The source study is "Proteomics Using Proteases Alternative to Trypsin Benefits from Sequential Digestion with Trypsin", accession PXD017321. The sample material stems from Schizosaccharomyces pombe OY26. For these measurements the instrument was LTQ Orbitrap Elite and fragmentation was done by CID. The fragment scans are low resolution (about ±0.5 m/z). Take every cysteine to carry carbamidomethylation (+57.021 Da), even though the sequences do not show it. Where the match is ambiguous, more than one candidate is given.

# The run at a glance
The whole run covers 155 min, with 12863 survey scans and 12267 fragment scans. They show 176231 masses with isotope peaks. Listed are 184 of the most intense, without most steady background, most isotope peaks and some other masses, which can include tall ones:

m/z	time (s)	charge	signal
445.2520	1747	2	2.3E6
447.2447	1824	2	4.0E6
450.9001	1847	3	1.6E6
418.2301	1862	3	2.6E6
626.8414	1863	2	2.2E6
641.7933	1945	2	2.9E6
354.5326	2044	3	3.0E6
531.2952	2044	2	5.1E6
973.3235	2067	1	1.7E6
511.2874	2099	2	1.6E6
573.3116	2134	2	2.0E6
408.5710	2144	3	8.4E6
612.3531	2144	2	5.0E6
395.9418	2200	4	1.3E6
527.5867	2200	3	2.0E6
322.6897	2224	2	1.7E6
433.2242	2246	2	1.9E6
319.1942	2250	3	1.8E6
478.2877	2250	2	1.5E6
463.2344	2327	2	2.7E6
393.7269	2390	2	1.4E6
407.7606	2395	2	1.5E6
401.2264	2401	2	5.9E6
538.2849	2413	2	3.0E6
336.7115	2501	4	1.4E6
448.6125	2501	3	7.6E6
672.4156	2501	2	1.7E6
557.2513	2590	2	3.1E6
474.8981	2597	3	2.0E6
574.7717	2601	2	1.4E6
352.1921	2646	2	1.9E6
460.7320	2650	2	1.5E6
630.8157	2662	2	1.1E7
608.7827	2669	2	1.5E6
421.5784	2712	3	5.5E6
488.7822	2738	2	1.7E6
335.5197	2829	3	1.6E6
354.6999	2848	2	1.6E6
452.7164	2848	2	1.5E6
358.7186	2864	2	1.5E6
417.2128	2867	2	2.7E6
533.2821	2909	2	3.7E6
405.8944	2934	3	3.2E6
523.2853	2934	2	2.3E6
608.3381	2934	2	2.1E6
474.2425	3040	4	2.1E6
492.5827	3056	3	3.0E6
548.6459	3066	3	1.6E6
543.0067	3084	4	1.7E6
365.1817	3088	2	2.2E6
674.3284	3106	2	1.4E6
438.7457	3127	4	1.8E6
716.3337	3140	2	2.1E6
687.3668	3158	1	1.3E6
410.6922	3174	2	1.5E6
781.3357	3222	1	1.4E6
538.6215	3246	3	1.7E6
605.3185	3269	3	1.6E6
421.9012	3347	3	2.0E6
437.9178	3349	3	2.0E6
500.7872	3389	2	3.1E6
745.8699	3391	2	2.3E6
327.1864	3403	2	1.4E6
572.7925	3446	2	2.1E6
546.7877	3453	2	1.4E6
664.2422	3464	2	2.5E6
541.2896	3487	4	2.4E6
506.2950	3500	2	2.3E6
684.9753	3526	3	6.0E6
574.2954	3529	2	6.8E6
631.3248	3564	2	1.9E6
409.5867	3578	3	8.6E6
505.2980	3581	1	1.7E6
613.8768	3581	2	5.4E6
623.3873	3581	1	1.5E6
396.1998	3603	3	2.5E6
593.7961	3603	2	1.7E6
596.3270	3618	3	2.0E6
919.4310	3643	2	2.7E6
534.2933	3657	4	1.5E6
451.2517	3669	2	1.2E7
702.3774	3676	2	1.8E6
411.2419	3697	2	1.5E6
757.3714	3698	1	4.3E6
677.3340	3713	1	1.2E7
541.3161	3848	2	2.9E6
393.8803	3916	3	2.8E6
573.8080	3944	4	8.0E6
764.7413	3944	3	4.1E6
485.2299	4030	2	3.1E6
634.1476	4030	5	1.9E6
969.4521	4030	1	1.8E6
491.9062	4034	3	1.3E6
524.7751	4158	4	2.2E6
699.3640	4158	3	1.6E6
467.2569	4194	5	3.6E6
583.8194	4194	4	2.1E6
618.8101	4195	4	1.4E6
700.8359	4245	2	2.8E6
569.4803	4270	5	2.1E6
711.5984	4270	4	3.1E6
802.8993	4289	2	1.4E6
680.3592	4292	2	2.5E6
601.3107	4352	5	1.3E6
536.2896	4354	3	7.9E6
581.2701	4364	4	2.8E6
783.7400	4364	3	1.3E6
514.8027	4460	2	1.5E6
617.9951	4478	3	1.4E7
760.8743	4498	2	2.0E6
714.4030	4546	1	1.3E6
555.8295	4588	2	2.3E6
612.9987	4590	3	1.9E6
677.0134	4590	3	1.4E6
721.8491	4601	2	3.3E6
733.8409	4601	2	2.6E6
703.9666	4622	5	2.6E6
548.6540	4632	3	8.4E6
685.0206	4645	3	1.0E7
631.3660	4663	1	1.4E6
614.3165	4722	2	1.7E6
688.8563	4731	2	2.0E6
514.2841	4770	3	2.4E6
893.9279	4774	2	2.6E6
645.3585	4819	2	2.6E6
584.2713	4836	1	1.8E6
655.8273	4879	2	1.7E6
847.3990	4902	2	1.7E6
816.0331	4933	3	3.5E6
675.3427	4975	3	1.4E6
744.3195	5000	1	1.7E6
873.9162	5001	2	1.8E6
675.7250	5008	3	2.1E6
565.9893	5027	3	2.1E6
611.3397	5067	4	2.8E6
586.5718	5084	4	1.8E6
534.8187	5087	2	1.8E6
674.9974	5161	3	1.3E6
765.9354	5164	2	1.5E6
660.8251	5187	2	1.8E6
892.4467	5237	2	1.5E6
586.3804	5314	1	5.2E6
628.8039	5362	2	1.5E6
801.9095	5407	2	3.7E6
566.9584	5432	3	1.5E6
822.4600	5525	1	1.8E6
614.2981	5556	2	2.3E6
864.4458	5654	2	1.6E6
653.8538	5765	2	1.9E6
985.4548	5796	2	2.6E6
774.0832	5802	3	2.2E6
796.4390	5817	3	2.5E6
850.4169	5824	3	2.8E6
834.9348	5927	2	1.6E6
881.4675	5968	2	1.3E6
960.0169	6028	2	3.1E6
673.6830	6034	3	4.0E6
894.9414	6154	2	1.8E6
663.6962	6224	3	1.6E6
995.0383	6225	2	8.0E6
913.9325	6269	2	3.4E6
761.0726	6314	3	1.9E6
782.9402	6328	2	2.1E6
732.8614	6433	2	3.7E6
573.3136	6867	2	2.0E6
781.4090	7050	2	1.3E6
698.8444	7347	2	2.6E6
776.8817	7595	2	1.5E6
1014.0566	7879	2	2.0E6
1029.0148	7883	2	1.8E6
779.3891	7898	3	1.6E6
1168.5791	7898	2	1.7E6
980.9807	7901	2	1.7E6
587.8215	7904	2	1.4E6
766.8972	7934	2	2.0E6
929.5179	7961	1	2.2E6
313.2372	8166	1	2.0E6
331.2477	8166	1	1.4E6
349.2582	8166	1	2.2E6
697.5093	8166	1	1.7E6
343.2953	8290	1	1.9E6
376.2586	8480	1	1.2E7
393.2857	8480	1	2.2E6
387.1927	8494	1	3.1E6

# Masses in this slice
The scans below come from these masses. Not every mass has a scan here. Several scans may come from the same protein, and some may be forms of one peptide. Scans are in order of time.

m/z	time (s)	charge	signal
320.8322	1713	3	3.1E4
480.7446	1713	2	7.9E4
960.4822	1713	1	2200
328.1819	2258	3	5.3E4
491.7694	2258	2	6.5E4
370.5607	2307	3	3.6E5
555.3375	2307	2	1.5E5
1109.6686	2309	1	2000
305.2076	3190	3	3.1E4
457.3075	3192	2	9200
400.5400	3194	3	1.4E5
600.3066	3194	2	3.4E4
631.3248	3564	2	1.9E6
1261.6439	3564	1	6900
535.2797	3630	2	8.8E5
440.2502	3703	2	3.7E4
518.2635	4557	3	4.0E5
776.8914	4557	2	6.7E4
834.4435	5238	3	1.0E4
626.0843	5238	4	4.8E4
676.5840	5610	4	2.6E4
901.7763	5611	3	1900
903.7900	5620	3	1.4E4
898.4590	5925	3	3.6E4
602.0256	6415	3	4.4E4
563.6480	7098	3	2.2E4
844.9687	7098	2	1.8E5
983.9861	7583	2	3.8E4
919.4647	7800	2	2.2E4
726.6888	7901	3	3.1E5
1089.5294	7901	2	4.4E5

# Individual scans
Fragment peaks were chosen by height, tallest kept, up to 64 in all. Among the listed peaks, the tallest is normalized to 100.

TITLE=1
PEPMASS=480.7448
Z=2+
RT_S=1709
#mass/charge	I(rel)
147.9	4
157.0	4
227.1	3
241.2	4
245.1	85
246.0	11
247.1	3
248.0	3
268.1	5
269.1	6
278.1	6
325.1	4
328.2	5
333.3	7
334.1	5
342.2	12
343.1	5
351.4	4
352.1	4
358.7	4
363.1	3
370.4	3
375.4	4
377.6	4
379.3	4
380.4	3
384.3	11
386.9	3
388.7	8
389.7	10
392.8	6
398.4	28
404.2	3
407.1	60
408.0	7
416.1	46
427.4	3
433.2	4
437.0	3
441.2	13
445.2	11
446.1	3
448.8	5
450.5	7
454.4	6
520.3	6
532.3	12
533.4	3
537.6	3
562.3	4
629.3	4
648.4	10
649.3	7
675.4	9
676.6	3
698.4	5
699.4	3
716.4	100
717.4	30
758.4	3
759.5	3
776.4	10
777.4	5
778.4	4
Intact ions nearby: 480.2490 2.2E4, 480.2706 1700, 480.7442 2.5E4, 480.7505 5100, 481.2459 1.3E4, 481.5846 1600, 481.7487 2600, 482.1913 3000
First choice: ALKKCDPE
Est. probability: 99%
Other candidates: none found
Source protein: Glucose-6-phosphate isomerase (pgi1, P78917)
Identified fragments: y2-H2O 227.1; y2 245.1; y3-H2O 342.2; b7++ 407.1; b4 441.2; y7++ 445.2; y4 520.3; y5 648.4; b6-H2O 698.4; b6 716.4; b6 isotope 717.4; y6-H2O 758.4; y6 776.4; y6 isotope 777.4

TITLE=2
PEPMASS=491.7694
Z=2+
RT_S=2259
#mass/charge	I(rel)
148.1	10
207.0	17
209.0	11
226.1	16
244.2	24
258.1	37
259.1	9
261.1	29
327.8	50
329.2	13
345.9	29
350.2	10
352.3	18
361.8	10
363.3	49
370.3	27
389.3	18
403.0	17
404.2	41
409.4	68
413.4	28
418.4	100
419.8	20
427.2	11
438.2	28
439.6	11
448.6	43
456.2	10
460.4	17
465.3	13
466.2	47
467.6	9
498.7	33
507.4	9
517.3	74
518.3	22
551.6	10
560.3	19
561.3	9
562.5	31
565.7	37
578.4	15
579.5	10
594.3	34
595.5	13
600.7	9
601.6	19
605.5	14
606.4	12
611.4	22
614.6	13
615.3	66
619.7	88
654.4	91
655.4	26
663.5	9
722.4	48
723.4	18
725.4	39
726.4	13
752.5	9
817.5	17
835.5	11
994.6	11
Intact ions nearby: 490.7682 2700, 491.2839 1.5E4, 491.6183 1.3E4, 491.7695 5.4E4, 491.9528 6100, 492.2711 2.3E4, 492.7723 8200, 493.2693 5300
First choice: SGIAHGAKLE
Est. probability: 99%
Other candidates: none found
Source protein: Putative aldehyde dehydrogenase-like protein C9E9.09c (SPAC9E9.09c, O14293)
Identified fragments: y1 148.1; b3 258.1; y2 261.1; y6++ 327.8; b4 329.2; y7++ 363.3; y3 389.3; b9++ 418.4; y8++ 419.8; a5 438.2; y9++ 448.6; y4 460.4; b5 466.2; y5 517.3; y5 isotope 518.3; b7 594.3; b7 isotope 595.5; y6 654.4; y6 isotope 655.4; b8 722.4; b8 isotope 723.4; y7 725.4; y7 isotope 726.4; b9-H2O 817.5; b9 835.5

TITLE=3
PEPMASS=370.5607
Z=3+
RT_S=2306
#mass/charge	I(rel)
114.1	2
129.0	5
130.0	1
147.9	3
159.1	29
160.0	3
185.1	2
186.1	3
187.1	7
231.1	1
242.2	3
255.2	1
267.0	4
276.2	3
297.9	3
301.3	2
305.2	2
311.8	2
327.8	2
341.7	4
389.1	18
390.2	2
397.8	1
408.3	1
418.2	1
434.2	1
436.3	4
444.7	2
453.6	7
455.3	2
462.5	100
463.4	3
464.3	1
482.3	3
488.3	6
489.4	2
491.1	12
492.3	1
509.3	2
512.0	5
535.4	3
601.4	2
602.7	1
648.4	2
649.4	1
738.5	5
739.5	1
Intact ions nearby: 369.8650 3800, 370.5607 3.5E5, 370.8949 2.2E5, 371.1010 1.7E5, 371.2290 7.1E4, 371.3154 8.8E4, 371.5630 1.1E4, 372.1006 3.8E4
First choice: SVGKHLVLKE
Est. probability: 99%
Other candidates: none found
Source protein: Glucose-6-phosphate isomerase (pgi1, P78917)
Identified fragments: a2 159.1; b2 187.1; y2 276.2; y3 389.1; y3 isotope 390.2; y8++ 462.5; y4 488.3; y4 isotope 489.4; b5-H2O 491.1; b5-H2O isotope 492.3; b5 509.3; y9++ 512.0; y5 601.4; y6 738.5; y6 isotope 739.5

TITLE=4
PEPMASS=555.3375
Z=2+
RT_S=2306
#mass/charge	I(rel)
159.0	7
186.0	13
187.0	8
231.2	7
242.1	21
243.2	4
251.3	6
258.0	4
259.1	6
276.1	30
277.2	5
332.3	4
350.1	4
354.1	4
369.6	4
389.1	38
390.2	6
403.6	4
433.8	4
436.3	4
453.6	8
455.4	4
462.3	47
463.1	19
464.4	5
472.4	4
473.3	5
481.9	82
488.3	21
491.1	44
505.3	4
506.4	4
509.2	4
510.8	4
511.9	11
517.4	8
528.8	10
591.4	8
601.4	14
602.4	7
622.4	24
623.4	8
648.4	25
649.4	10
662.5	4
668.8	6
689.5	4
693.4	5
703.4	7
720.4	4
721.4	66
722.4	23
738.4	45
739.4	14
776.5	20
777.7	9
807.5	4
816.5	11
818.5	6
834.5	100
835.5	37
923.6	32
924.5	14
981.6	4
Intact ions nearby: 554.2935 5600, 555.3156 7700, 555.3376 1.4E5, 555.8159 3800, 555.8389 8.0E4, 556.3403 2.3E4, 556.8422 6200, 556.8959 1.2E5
Same neutral mass as scan 3, at another charge and at about the same time. The peaks in common include that scan's b5, y2, y3, y4, y5, y6, y8++ and y9++.
First choice: SVGKHLVLKE
Est. probability: 99%
Other candidates: none found
Source protein: Glucose-6-phosphate isomerase (pgi1, P78917)
Identified fragments: a2 159.0; b2 187.0; y2-H2O 258.0; y2-NH3 259.1; y2 276.1; b4-H2O 354.1; y3 389.1; y3 isotope 390.2; y7++ 433.8; y8++ 462.3; b9++ 481.9; y4 488.3; b5 509.2; y9++ 511.9; y5 601.4; y5 isotope 602.4; b6 622.4; b6 isotope 623.4; a7 693.4; b7-H2O 703.4; y6-H2O 720.4; b7 721.4; b7 isotope 722.4; y6 738.4; y6 isotope 739.4; b8-H2O 816.5; b8 834.5; b8 isotope 835.5; y8 923.6; y8 isotope 924.5

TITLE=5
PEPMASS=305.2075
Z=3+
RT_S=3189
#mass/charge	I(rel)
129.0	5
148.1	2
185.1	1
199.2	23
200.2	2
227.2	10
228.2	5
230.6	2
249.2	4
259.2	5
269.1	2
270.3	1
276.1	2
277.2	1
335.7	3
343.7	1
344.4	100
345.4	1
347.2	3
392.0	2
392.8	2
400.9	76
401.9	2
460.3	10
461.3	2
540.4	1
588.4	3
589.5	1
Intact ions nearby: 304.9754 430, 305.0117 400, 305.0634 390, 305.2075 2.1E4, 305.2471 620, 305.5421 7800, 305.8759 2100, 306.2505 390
First choice: LLVKLAKE
Est. probability: 99%
Other candidates: none found
Source protein: Glucose-6-phosphate isomerase (pgi1, P78917)
Identified fragments: y1 148.1; a2 199.2; b2 227.2; y4++ 230.6; y2-NH3 259.2; y6++ 344.4; y3 347.2; y7++ 400.9; y4 460.3; y4 isotope 461.3; y5 588.4; y5 isotope 589.5

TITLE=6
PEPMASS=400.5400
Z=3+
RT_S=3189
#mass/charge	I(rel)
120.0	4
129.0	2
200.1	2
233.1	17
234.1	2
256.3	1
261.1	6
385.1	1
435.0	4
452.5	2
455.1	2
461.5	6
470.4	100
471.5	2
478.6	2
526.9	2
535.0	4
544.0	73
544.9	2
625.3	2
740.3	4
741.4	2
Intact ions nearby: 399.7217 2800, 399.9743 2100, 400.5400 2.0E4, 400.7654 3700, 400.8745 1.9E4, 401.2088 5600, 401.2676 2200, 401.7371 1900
First choice: LFAKDSSRFE
Est. probability: 99%
Other candidates: none found
Source protein: Glucose-6-phosphate isomerase (pgi1, P78917)
Identified fragments: immonium F 120.0; a2 233.1; b2 261.1; y7++ 435.0; y8++ 470.4; y9++ 544.0; y5 625.3; y6 740.3; y6 isotope 741.4

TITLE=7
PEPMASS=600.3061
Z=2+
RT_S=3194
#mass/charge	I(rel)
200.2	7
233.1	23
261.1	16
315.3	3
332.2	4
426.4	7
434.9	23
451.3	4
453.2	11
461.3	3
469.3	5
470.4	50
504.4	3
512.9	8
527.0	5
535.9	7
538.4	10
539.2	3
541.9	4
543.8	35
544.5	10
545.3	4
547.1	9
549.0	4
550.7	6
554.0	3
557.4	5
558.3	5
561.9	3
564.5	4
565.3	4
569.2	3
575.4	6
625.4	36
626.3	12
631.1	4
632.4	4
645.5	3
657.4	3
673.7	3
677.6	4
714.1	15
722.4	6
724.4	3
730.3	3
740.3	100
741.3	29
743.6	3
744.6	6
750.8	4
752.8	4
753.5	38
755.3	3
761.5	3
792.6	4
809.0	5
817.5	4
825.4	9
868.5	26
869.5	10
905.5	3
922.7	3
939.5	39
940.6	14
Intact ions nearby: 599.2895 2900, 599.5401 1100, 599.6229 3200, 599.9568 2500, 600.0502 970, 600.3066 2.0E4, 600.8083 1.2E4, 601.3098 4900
Same neutral mass as scan 6, in a different charge state and at about the same time. Recurring here: scan 6's b2, y5, y6, y7++, y8++ and y9++.
First choice: LFAKDSSRFE
Est. probability: 99%
Other candidates: none found
Source protein: Glucose-6-phosphate isomerase (pgi1, P78917)
Identified fragments: a2 233.1; b2 261.1; b3 332.2; y7++ 434.9; y3 451.3; y8++ 470.4; y4 538.4; y4 isotope 539.2; y9++ 543.8; b5-H2O 557.4; b5 575.4; y5 625.4; y5 isotope 626.3; y6-H2O 722.4; y6 740.3; y6 isotope 741.3; y7 868.5; y7 isotope 869.5; b8 905.5; y8 939.5; y8 isotope 940.6

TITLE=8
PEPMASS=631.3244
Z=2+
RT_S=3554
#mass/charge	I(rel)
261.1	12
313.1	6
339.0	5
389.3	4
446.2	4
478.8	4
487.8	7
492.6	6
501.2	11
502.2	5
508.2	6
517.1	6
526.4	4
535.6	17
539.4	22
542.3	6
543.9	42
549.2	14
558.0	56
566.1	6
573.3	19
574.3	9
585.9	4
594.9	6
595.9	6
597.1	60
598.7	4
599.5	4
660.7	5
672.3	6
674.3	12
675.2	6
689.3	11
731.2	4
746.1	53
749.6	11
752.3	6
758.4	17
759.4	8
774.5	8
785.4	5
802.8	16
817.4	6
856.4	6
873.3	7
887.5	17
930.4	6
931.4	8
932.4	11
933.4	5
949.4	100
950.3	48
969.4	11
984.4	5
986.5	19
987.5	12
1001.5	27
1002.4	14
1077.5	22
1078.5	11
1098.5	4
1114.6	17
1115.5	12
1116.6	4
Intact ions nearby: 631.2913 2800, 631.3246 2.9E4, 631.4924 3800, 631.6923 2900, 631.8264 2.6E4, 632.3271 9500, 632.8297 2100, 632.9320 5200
First choice: ALKPYGQENLE
Est. probability: 99%
Other candidates: none found
Source protein: Glucose-6-phosphate isomerase (pgi1, P78917)
Identified fragments: y2 261.1; b3 313.1; b9++ 501.2; y9++ 539.4; b10++ 558.0; b5 573.3; b5 isotope 574.3; y6-NH3 672.3; y6 689.3; b7 758.4; b7 isotope 759.4; b8 887.5; y8-H2O 931.4; y8-NH3 932.4; y8-NH3 isotope 933.4; y8 949.4; y8 isotope 950.3; b9-NH3 984.4; b9 1001.5; b9 isotope 1002.4; y9 1077.5; y9 isotope 1078.5; b10 1114.6; b10 isotope 1115.5

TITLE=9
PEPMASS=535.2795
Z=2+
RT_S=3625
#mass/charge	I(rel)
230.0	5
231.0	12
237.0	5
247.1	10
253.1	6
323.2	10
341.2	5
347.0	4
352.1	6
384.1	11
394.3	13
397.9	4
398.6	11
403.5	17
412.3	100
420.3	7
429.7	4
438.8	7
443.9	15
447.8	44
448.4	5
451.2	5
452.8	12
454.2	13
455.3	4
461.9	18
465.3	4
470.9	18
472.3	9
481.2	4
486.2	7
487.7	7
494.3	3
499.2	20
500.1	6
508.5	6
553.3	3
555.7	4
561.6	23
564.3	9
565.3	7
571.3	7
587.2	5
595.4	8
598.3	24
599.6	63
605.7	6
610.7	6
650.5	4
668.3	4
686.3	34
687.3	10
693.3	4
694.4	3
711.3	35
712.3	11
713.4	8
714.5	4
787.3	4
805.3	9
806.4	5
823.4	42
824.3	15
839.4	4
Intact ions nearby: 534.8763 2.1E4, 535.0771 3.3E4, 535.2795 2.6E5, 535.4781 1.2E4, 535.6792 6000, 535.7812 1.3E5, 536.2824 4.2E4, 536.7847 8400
First choice: (ac)-STKLVDHVE
Est. probability: 99%
Other candidates: none found
Source protein: Putative aldehyde dehydrogenase-like protein C9E9.09c (SPAC9E9.09c, O14293)
Identified fragments: b2 231.0; y2 247.1; b3-H2O 341.2; y3 384.1; b7++ 412.3; b4-H2O 454.2; b8++ or y8-H2O++ 461.9; y8++ 470.9; b4 472.3; y4-H2O 481.2; y4 499.2; y4 isotope 500.1; b5-H2O 553.3; b5 571.3; y5 598.3; b6-H2O 668.3; b6 686.3; b6 isotope 687.3; y6-H2O 693.3; y6 711.3; y6 isotope 712.3; b7-H2O 805.3; b7 823.4; b7 isotope 824.3; y7 839.4

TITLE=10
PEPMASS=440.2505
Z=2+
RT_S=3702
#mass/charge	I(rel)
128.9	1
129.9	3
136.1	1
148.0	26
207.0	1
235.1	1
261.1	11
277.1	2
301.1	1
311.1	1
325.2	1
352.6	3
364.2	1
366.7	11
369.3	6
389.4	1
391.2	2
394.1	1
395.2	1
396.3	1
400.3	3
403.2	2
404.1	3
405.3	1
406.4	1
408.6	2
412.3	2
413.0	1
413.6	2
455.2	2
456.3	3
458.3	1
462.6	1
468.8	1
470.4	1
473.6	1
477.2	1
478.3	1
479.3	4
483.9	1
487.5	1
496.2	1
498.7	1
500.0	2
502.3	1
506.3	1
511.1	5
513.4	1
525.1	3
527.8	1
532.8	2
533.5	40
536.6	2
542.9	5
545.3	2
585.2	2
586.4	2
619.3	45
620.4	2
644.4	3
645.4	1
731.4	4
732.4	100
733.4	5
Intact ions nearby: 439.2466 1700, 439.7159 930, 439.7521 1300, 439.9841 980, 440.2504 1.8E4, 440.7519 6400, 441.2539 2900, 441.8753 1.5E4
First choice: RIVSYIE
Est. probability: 99%
Other candidates: none found
Source protein: Putative aldehyde dehydrogenase-like protein C9E9.09c (SPAC9E9.09c, O14293)
Identified fragments: y1 148.0; y2 261.1; b6++ 366.7; b3 369.3; b4 456.3; y4 511.1; b5 619.3; b5 isotope 620.4; b6 732.4; b6 isotope 733.4

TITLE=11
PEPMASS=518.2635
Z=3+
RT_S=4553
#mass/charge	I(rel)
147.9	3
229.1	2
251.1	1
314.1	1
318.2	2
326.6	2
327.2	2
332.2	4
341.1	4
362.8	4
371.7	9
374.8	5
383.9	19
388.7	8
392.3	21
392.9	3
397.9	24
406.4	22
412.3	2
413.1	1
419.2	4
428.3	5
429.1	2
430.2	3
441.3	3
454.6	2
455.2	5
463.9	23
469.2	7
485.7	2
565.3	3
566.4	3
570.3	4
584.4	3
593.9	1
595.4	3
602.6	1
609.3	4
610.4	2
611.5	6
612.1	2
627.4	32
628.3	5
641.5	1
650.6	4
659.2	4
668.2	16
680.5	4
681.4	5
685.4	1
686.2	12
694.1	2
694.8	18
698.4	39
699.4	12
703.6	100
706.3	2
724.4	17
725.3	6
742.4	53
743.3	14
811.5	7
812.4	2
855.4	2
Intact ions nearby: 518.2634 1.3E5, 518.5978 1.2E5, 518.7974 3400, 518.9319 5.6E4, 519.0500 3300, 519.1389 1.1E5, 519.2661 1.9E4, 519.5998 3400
First choice: LHFVSNIDGTHLAE
Est. probability: 99%
Other candidates: none found
Source protein: Glucose-6-phosphate isomerase (pgi1, P78917)
Identified fragments: y3 332.2; y7++ 371.7; b7++ 406.4; y8-H2O++ 419.2; y8++ 428.3; b8++ 463.9; y4 469.2; b5-H2O 566.4; y5 570.3; b5 584.4; y6-H2O 609.3; y6-H2O isotope 610.4; b11++ 611.5; y6 627.4; y6 isotope 628.3; b12++ 668.2; b6-H2O 680.5; b6-NH3 681.4; b13-NH3++ or b13-H2O++ 694.8; b6 698.4; b6 isotope 699.4; b13++ 703.6; y7-H2O 724.4; y7-H2O isotope 725.3; y7 742.4; y7 isotope 743.3; b7 811.5; b7 isotope 812.4; y8 855.4

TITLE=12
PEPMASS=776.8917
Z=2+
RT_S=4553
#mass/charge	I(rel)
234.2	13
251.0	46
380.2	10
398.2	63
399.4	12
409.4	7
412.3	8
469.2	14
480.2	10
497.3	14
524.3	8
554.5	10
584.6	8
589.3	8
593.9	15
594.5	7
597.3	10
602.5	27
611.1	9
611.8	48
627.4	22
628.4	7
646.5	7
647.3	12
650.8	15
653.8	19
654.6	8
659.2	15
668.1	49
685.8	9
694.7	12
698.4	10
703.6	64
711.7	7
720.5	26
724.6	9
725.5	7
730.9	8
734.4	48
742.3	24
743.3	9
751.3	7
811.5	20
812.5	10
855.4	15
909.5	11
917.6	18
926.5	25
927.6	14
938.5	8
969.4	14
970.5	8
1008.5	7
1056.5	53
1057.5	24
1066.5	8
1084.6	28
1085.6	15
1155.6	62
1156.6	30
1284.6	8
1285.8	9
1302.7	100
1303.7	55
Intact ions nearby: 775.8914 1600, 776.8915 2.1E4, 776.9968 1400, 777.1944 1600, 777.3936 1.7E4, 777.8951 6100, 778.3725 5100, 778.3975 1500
Same neutral mass as scan 11, at another charge and at about the same time. The peaks in common include that scan's b7, b11++, b12++, b13++, y4, y6, y7 and y8.
First choice: LHFVSNIDGTHLAE
Est. probability: 99%
Other candidates: none found
Source protein: Glucose-6-phosphate isomerase (pgi1, P78917)
Identified fragments: b2 251.0; b3-H2O 380.2; b3 398.2; b3 isotope 399.4; y4 469.2; b4 497.3; b11++ 611.8; y6 627.4; y6 isotope 628.4; b12++ 668.1; b6 698.4; b13++ 703.6; y13++ 720.5; y7 742.3; y7 isotope 743.3; b7 811.5; b7 isotope 812.5; y8 855.4; b8-NH3 909.5; b8 926.5; b8 isotope 927.6; y9 969.4; y9 isotope 970.5; y10 1056.5; y10 isotope 1057.5; b10-H2O 1066.5; b10 1084.6; b10 isotope 1085.6; y11 1155.6; y11 isotope 1156.6; y12-H2O 1284.6; y12 1302.7; y12 isotope 1303.7

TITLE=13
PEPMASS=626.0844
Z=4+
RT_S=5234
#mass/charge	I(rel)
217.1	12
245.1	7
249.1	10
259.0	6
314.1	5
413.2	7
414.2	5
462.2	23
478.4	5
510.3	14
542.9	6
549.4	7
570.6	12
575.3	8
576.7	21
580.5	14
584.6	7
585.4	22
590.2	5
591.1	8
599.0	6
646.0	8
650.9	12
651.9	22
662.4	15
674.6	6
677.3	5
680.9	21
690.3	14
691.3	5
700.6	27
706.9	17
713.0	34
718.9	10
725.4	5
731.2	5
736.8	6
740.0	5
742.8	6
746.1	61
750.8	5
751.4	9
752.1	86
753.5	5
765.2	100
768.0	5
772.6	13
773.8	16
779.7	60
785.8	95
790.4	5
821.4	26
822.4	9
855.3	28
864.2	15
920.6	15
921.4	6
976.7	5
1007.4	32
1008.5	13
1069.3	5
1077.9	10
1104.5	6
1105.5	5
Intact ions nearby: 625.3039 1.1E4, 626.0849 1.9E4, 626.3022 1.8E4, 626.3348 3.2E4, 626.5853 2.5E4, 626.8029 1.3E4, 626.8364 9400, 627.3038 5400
First choice: IGGKRHGNLGYFVEPTILSNVTE
Est. probability: 99%
Other candidates: none found
Source protein: Putative aldehyde dehydrogenase-like protein C9E9.09c (SPAC9E9.09c, O14293)
Identified fragments: y2 249.1; y4 462.2; b14+++ 510.3; y5 549.4; b12++ 650.9; b18+++ 651.9; y6 662.4; b19+++ 680.9; b13++ 700.6; b20+++ 718.9; b21+++ 752.1; b14++ 765.2; b22+++ 785.8; b16-H2O++ or b16-NH3++ 855.3; b16++ 864.2; b17++ 920.6; b20++ 1077.9

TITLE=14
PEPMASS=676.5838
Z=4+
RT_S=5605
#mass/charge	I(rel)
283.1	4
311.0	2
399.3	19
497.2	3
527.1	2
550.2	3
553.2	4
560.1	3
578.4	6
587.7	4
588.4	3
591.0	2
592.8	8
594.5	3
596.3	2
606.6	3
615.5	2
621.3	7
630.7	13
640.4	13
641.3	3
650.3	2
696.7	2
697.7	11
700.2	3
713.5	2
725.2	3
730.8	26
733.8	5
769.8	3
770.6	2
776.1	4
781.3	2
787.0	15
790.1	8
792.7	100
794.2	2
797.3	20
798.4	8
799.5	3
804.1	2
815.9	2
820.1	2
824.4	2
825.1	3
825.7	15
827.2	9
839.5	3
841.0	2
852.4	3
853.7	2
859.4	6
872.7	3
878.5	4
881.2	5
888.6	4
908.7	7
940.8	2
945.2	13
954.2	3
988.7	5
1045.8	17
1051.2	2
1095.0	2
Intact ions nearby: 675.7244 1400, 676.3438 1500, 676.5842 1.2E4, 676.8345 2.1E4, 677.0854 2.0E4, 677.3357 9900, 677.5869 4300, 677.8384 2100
First choice: AGTVWVNCYNLLHHQIPFGGYKE
Est. probability: 99%
Other candidates: none found
Source protein: Putative aldehyde dehydrogenase-like protein C9E9.09c (SPAC9E9.09c, O14293)
Identified fragments: y7++ 399.3; b5-H2O 497.2; y5 553.2; b6-H2O 596.3; y17+++ 697.7; y12++ 713.5; y18+++ or b19-H2O+++ 730.8; y19+++ 792.7; y7 797.3; y7 isotope 798.4; y20+++ 825.7; y14++ 827.2; b16-H2O++ 945.2; b16++ 954.2; y17++ 1045.8; y18++ 1095.0

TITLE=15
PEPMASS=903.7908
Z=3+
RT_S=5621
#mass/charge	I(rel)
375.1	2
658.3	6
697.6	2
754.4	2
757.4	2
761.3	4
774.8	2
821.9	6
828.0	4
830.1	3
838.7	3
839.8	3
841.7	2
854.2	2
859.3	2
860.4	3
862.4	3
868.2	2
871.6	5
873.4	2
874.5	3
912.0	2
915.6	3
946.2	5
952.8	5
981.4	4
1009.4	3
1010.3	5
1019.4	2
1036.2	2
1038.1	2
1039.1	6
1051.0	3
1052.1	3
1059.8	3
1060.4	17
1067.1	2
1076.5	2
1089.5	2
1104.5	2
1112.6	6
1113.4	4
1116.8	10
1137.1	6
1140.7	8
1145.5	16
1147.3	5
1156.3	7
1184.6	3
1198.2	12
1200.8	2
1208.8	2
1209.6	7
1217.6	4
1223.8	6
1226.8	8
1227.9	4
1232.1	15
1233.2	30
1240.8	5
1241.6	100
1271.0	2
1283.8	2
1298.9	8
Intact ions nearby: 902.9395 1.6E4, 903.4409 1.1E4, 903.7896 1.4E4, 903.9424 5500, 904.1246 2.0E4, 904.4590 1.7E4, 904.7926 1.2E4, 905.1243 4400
First choice: LGSYGLTNYTQTKAVHINLGM(ox)DSPI
Est. probability: 98%
Other candidates: none found
Source protein: Putative aldehyde dehydrogenase-like protein C9E9.09c (SPAC9E9.09c, O14293)
Identified fragments: y8 862.4; b16++ 868.2; y19++ 1060.4; y10 1112.6; y10 isotope 1113.4; y20++ 1116.8; y21++ 1145.5; y22++ 1226.8; b23-H2O++ 1232.1; y24++ 1298.9

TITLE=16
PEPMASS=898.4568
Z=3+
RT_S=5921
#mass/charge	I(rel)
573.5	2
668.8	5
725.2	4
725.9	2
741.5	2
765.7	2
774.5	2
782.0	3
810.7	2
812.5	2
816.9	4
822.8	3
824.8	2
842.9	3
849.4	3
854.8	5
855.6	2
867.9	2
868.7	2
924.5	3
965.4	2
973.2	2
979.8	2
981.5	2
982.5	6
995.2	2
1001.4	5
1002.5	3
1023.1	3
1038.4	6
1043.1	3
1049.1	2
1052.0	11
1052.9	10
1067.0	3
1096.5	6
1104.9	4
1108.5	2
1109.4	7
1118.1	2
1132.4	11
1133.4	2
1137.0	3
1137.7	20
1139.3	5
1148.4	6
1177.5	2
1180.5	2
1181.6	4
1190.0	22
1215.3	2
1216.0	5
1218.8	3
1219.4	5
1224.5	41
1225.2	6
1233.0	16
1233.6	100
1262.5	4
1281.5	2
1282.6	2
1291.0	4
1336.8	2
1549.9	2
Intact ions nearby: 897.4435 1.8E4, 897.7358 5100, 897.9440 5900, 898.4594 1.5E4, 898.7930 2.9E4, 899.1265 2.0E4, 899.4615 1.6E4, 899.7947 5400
Compared with scan 15, the neutral mass is about 16.00 Da lighter. Shared peaks include scan 15's b16++. Shifted by that mass, divided by the ion's charge: scan 15's y10 to 1096.5, y19++ to 1052.0, y22++ to 1218.8.
First choice: LGSYGLTNYTQTKAVHINLGMDSPI
Est. probability: 99%
Other candidates: none found
Source protein: Putative aldehyde dehydrogenase-like protein C9E9.09c (SPAC9E9.09c, O14293)
Identified fragments: b16++ 867.9; b17++ 924.5; y18++ 1001.4; y19++ 1052.0; y10 1096.5; b21++ 1132.4; b22++ 1190.0; y22++ 1218.8; b23-H2O++ or b23-NH3++ 1224.5; b23++ 1233.0

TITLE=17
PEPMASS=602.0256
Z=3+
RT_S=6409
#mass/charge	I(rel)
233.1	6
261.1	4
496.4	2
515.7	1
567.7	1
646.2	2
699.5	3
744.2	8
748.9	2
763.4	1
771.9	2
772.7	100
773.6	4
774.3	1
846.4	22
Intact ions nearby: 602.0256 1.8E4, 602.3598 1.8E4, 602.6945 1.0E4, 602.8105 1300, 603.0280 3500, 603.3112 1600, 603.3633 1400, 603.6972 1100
First choice: IFGPVLAVIKFKTIEE
Est. probability: 90%
Other candidates: none found
Source protein: Putative aldehyde dehydrogenase-like protein C9E9.09c (SPAC9E9.09c, O14293)
Identified fragments: a2 233.1; b2 261.1; y13++ 744.2; y14++ 772.7; y15++ 846.4

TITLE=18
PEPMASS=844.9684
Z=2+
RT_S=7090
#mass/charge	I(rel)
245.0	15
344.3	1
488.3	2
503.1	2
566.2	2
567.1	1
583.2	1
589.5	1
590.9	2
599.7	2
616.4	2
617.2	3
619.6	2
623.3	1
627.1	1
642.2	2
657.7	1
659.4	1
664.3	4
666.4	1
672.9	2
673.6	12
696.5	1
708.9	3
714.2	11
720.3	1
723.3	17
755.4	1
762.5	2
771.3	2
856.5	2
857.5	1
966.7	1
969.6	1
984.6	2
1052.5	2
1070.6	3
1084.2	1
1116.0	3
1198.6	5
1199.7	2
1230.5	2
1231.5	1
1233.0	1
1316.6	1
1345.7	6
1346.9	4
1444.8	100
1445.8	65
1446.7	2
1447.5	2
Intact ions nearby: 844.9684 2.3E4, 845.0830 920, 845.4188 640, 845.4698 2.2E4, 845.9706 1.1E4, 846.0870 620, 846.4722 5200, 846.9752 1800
First choice: LTPLSALCLTKFVPE
Est. probability: 99%
Other candidates: none found
Source protein: Putative aldehyde dehydrogenase-like protein C9E9.09c (SPAC9E9.09c, O14293)
Identified fragments: y2 245.0; b12++ 673.6; b13-H2O++ or b13-NH3++ 714.2; y6 720.3; b13++ 723.3; b8 856.5; b8 isotope 857.5; b10 1070.6; b11 1198.6; b11 isotope 1199.7; b12 1345.7; b12 isotope 1346.9; b13 1444.8; b13 isotope 1445.8

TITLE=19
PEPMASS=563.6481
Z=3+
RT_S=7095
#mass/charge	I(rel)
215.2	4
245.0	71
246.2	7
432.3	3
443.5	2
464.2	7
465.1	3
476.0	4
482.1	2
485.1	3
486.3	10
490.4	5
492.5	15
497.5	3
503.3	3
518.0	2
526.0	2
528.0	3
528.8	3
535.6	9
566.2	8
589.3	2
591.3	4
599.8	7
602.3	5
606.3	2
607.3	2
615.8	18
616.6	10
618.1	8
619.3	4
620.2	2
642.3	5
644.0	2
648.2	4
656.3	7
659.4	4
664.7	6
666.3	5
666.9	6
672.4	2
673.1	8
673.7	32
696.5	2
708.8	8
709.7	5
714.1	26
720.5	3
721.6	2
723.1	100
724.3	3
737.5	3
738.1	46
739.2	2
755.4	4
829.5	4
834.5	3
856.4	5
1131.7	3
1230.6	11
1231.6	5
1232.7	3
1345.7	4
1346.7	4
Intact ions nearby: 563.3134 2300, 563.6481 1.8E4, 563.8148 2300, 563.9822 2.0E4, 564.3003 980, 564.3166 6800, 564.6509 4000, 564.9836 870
The same neutral mass as scan 18, in a different charge state and at about the same time. Recurring here: that scan's b8, b12, b12++, b13++, y2 and y6.
First choice: LTPLSALCLTKFVPE
Est. probability: 99%
Other candidates: none found
Source protein: Putative aldehyde dehydrogenase-like protein C9E9.09c (SPAC9E9.09c, O14293)
Identified fragments: b2 215.2; y2 245.0; y8++ 497.5; b10++ 535.6; y10++ 589.3; y5-NH3 602.3; b12++ 673.7; b7 696.5; b13-H2O++ 714.1; y6 720.5; b13++ 723.1; y13++ 738.1; b8 856.4; b12 1345.7; b12 isotope 1346.7

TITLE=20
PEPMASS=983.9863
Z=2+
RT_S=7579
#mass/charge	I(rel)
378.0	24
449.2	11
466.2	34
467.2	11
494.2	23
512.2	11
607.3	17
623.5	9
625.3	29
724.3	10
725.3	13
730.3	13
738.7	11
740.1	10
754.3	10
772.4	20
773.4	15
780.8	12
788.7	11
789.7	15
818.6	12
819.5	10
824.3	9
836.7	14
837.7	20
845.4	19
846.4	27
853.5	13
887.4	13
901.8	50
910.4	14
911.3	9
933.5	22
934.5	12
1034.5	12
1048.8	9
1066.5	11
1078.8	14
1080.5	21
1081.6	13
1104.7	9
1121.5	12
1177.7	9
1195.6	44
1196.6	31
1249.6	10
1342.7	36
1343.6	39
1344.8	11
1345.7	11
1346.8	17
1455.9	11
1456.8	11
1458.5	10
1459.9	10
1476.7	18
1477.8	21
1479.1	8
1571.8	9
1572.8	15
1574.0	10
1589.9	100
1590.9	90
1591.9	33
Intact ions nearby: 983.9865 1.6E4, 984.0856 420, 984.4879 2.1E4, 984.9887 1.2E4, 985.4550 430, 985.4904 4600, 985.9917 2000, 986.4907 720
First choice: EDGPILFDFSKNLITEE
Est. probability: 99%
Other candidates: none found
Source protein: Glucose-6-phosphate isomerase (pgi1, P78917)
Identified fragments: y3 378.0; b5-H2O 494.2; b5 512.2; b6-H2O 607.3; b6 625.3; b7-H2O 754.3; b7 772.4; y7 846.4; b8 887.4; b16++ or y16-H2O++ 910.4; y8 933.5; y8 isotope 934.5; b9 1034.5; y9 1080.5; y9 isotope 1081.6; b10 1121.5; y10 1195.6; y10 isotope 1196.6; b11 1249.6; y11 1342.7; b13 1476.7; b13 isotope 1477.8; b14-H2O 1571.8; b14-NH3 1572.8; b14-NH3 isotope 1574.0; b14 1589.9; b14 isotope 1590.9

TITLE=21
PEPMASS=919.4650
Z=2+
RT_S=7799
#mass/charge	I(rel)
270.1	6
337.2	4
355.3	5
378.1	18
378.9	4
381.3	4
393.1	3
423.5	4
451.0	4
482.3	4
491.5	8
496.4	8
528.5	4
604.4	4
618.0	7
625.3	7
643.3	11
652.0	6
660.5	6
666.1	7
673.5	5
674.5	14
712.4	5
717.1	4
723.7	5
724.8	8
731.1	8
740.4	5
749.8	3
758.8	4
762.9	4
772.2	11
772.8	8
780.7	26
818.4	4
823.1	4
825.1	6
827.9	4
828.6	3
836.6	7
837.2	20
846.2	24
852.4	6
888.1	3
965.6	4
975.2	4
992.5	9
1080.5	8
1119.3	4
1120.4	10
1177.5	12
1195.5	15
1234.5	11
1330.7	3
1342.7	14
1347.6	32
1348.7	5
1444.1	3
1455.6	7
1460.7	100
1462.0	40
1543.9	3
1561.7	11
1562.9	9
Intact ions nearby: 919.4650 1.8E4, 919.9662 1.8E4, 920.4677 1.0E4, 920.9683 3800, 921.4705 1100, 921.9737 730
Relative to scan 20, this peptide measures about 129.04 Da lighter. Shared peaks include scan 20's y3, y9, y10 and y11. Moved by the same mass: scan 20's b7 to 643.3 (b6 here), b10 to 992.5 (b9 here), b11 to 1120.4 (b10 here), b13 to 1347.6 (b12 here), b14 to 1460.7 (b13 here).
First choice: DGPILFDFSKNLITEE
Est. probability: 99%
Other candidates: none found
Source protein: Glucose-6-phosphate isomerase (pgi1, P78917)
Identified fragments: b3 270.1; a4 355.3; y3 378.1; y3 isotope 378.9; y5 604.4; b6-H2O 625.3; b6 643.3; b12++ 674.5; b7-H2O 740.4; b15++ 846.2; b9 992.5; y9 1080.5; b10 1120.4; y10-H2O 1177.5; y10 1195.5; b11 1234.5; b12-NH3 1330.7; y11 1342.7; b12 1347.6; b12 isotope 1348.7; b13 1460.7; b14 1561.7

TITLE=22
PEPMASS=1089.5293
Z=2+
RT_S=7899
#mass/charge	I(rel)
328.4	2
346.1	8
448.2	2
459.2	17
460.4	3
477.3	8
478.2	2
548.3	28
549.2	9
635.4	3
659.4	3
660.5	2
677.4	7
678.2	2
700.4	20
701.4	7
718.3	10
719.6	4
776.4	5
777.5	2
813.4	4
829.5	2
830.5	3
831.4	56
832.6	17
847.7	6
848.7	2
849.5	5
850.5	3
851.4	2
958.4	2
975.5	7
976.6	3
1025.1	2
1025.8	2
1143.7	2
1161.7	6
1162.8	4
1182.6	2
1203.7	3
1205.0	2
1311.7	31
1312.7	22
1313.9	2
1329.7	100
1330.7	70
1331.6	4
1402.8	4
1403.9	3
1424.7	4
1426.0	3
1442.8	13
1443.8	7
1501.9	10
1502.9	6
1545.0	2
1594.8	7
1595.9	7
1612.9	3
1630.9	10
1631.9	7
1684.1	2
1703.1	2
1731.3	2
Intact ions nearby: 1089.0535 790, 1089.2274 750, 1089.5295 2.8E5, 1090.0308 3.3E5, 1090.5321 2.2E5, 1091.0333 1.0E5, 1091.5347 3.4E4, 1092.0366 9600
First choice: (ac)-SFSLASTLPAWQAVQTHYE
Est. probability: 99%
Other candidates: none found
Source protein: Glucose-6-phosphate isomerase (pgi1, P78917)
Identified fragments: b3-H2O 346.1; y3 448.2; b4-H2O 459.2; b4-H2O isotope 460.4; b4 477.3; b4 isotope 478.2; b5 548.3; b6 635.4; y5-H2O 659.4; y5 677.4; y5 isotope 678.2; b7-H2O 718.3; y6 776.4; y6 isotope 777.5; y7-H2O 829.5; y7-NH3 830.5; b8-H2O 831.4; b8-H2O isotope 832.6; b8 849.5; b8 isotope 850.5; y8-NH3 958.4; y8 975.5; y8 isotope 976.6; y9-H2O 1143.7; y9 1161.7; y9 isotope 1162.8; b11 1203.7; y11-H2O 1311.7; y11 1329.7; y11 isotope 1330.7; b13 1402.8; b13 isotope 1403.9; y12-H2O 1424.7; y12 1442.8; y12 isotope 1443.8; b14 1501.9; b14 isotope 1502.9; y14 1630.9; y14 isotope 1631.9

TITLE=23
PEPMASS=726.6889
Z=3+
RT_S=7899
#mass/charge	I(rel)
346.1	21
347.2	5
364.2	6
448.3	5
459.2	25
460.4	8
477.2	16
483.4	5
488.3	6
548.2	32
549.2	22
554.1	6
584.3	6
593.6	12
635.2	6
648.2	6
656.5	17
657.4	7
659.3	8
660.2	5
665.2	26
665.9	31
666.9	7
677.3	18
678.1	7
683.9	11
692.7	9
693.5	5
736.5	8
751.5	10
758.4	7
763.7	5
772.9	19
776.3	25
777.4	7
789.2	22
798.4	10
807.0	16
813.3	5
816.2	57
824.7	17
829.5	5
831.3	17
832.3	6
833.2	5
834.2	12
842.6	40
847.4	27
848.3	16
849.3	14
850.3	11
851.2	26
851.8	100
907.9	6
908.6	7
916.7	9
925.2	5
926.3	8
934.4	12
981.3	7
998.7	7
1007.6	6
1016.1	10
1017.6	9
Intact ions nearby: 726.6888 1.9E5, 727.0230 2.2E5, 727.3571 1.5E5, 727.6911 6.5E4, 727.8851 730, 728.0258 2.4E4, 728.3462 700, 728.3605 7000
The same neutral mass as scan 22, in a different charge state and at about the same time. Recurring here: that scan's b4, b5, b6, y5 and y6.
First choice: (ac)-SFSLASTLPAWQAVQTHYE
Est. probability: 99%
Other candidates: none found
Source protein: Glucose-6-phosphate isomerase (pgi1, P78917)
Identified fragments: b3-H2O 346.1; b3 364.2; b4-H2O 459.2; b4-H2O isotope 460.4; b4 477.2; b5 548.2; y4 549.2; b6 635.2; y11++ 665.2; y5 677.3; y5 isotope 678.1; b14++ 751.5; y6 776.3; y6 isotope 777.4; y14++ 816.2; b8-H2O 831.3; b8-H2O isotope 832.3; y7 847.4; y7 isotope 848.3; y15++ 851.8; y16++ 907.9; b17++ 934.4; b18++ or y18-H2O++ 1016.1; b10 1017.6

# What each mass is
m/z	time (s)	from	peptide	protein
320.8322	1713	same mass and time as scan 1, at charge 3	ALKKCDPE	pgi1
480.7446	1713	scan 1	ALKKCDPE	pgi1
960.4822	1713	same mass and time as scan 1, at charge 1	ALKKCDPE	pgi1
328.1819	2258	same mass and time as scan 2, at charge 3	SGIAHGAKLE	SPAC9E9.09c
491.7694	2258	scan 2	SGIAHGAKLE	SPAC9E9.09c
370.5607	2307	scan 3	SVGKHLVLKE	pgi1
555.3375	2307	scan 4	SVGKHLVLKE	pgi1
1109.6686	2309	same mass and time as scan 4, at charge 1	SVGKHLVLKE	pgi1
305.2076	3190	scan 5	LLVKLAKE	pgi1
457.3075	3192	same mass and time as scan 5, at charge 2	LLVKLAKE	pgi1
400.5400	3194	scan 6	LFAKDSSRFE	pgi1
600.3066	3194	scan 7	LFAKDSSRFE	pgi1
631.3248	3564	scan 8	ALKPYGQENLE	pgi1
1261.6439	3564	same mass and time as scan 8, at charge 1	ALKPYGQENLE	pgi1
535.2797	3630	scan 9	(ac)-STKLVDHVE	SPAC9E9.09c
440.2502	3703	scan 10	RIVSYIE	SPAC9E9.09c
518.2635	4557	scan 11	LHFVSNIDGTHLAE	pgi1
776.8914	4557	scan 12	LHFVSNIDGTHLAE	pgi1
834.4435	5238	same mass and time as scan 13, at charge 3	IGGKRHGNLGYFVEPTILSNVTE	SPAC9E9.09c
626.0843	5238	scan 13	IGGKRHGNLGYFVEPTILSNVTE	SPAC9E9.09c
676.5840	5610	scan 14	AGTVWVNCYNLLHHQIPFGGYKE	SPAC9E9.09c
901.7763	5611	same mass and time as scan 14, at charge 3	AGTVWVNCYNLLHHQIPFGGYKE	SPAC9E9.09c
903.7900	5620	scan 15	LGSYGLTNYTQTKAVHINLGM(ox)DSPI	SPAC9E9.09c
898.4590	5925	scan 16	LGSYGLTNYTQTKAVHINLGMDSPI	SPAC9E9.09c
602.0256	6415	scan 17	IFGPVLAVIKFKTIEE	SPAC9E9.09c
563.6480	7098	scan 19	LTPLSALCLTKFVPE	SPAC9E9.09c
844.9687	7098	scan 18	LTPLSALCLTKFVPE	SPAC9E9.09c
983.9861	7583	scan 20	EDGPILFDFSKNLITEE	pgi1
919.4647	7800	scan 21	DGPILFDFSKNLITEE	pgi1
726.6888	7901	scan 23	(ac)-SFSLASTLPAWQAVQTHYE	pgi1
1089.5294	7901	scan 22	(ac)-SFSLASTLPAWQAVQTHYE	pgi1

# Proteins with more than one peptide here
- Scans 1, 3, 4, 5, 6, 7, 8, 11, 12, 20, 21, 22 and 23: 9 peptides of Glucose-6-phosphate isomerase (pgi1, P78917). These scans cover residues 2-40, 52-68, 72-79 and 175-207 of its 550 residues.
- Scans 2, 9, 10, 13, 14, 15, 16, 17, 18 and 19: 8 peptides of Putative aldehyde dehydrogenase-like protein C9E9.09c (SPAC9E9.09c, O14293). These scans cover residues 2-10, 198-212, 354-393, 402-417, 450-472 and 479-503 of its 503 residues.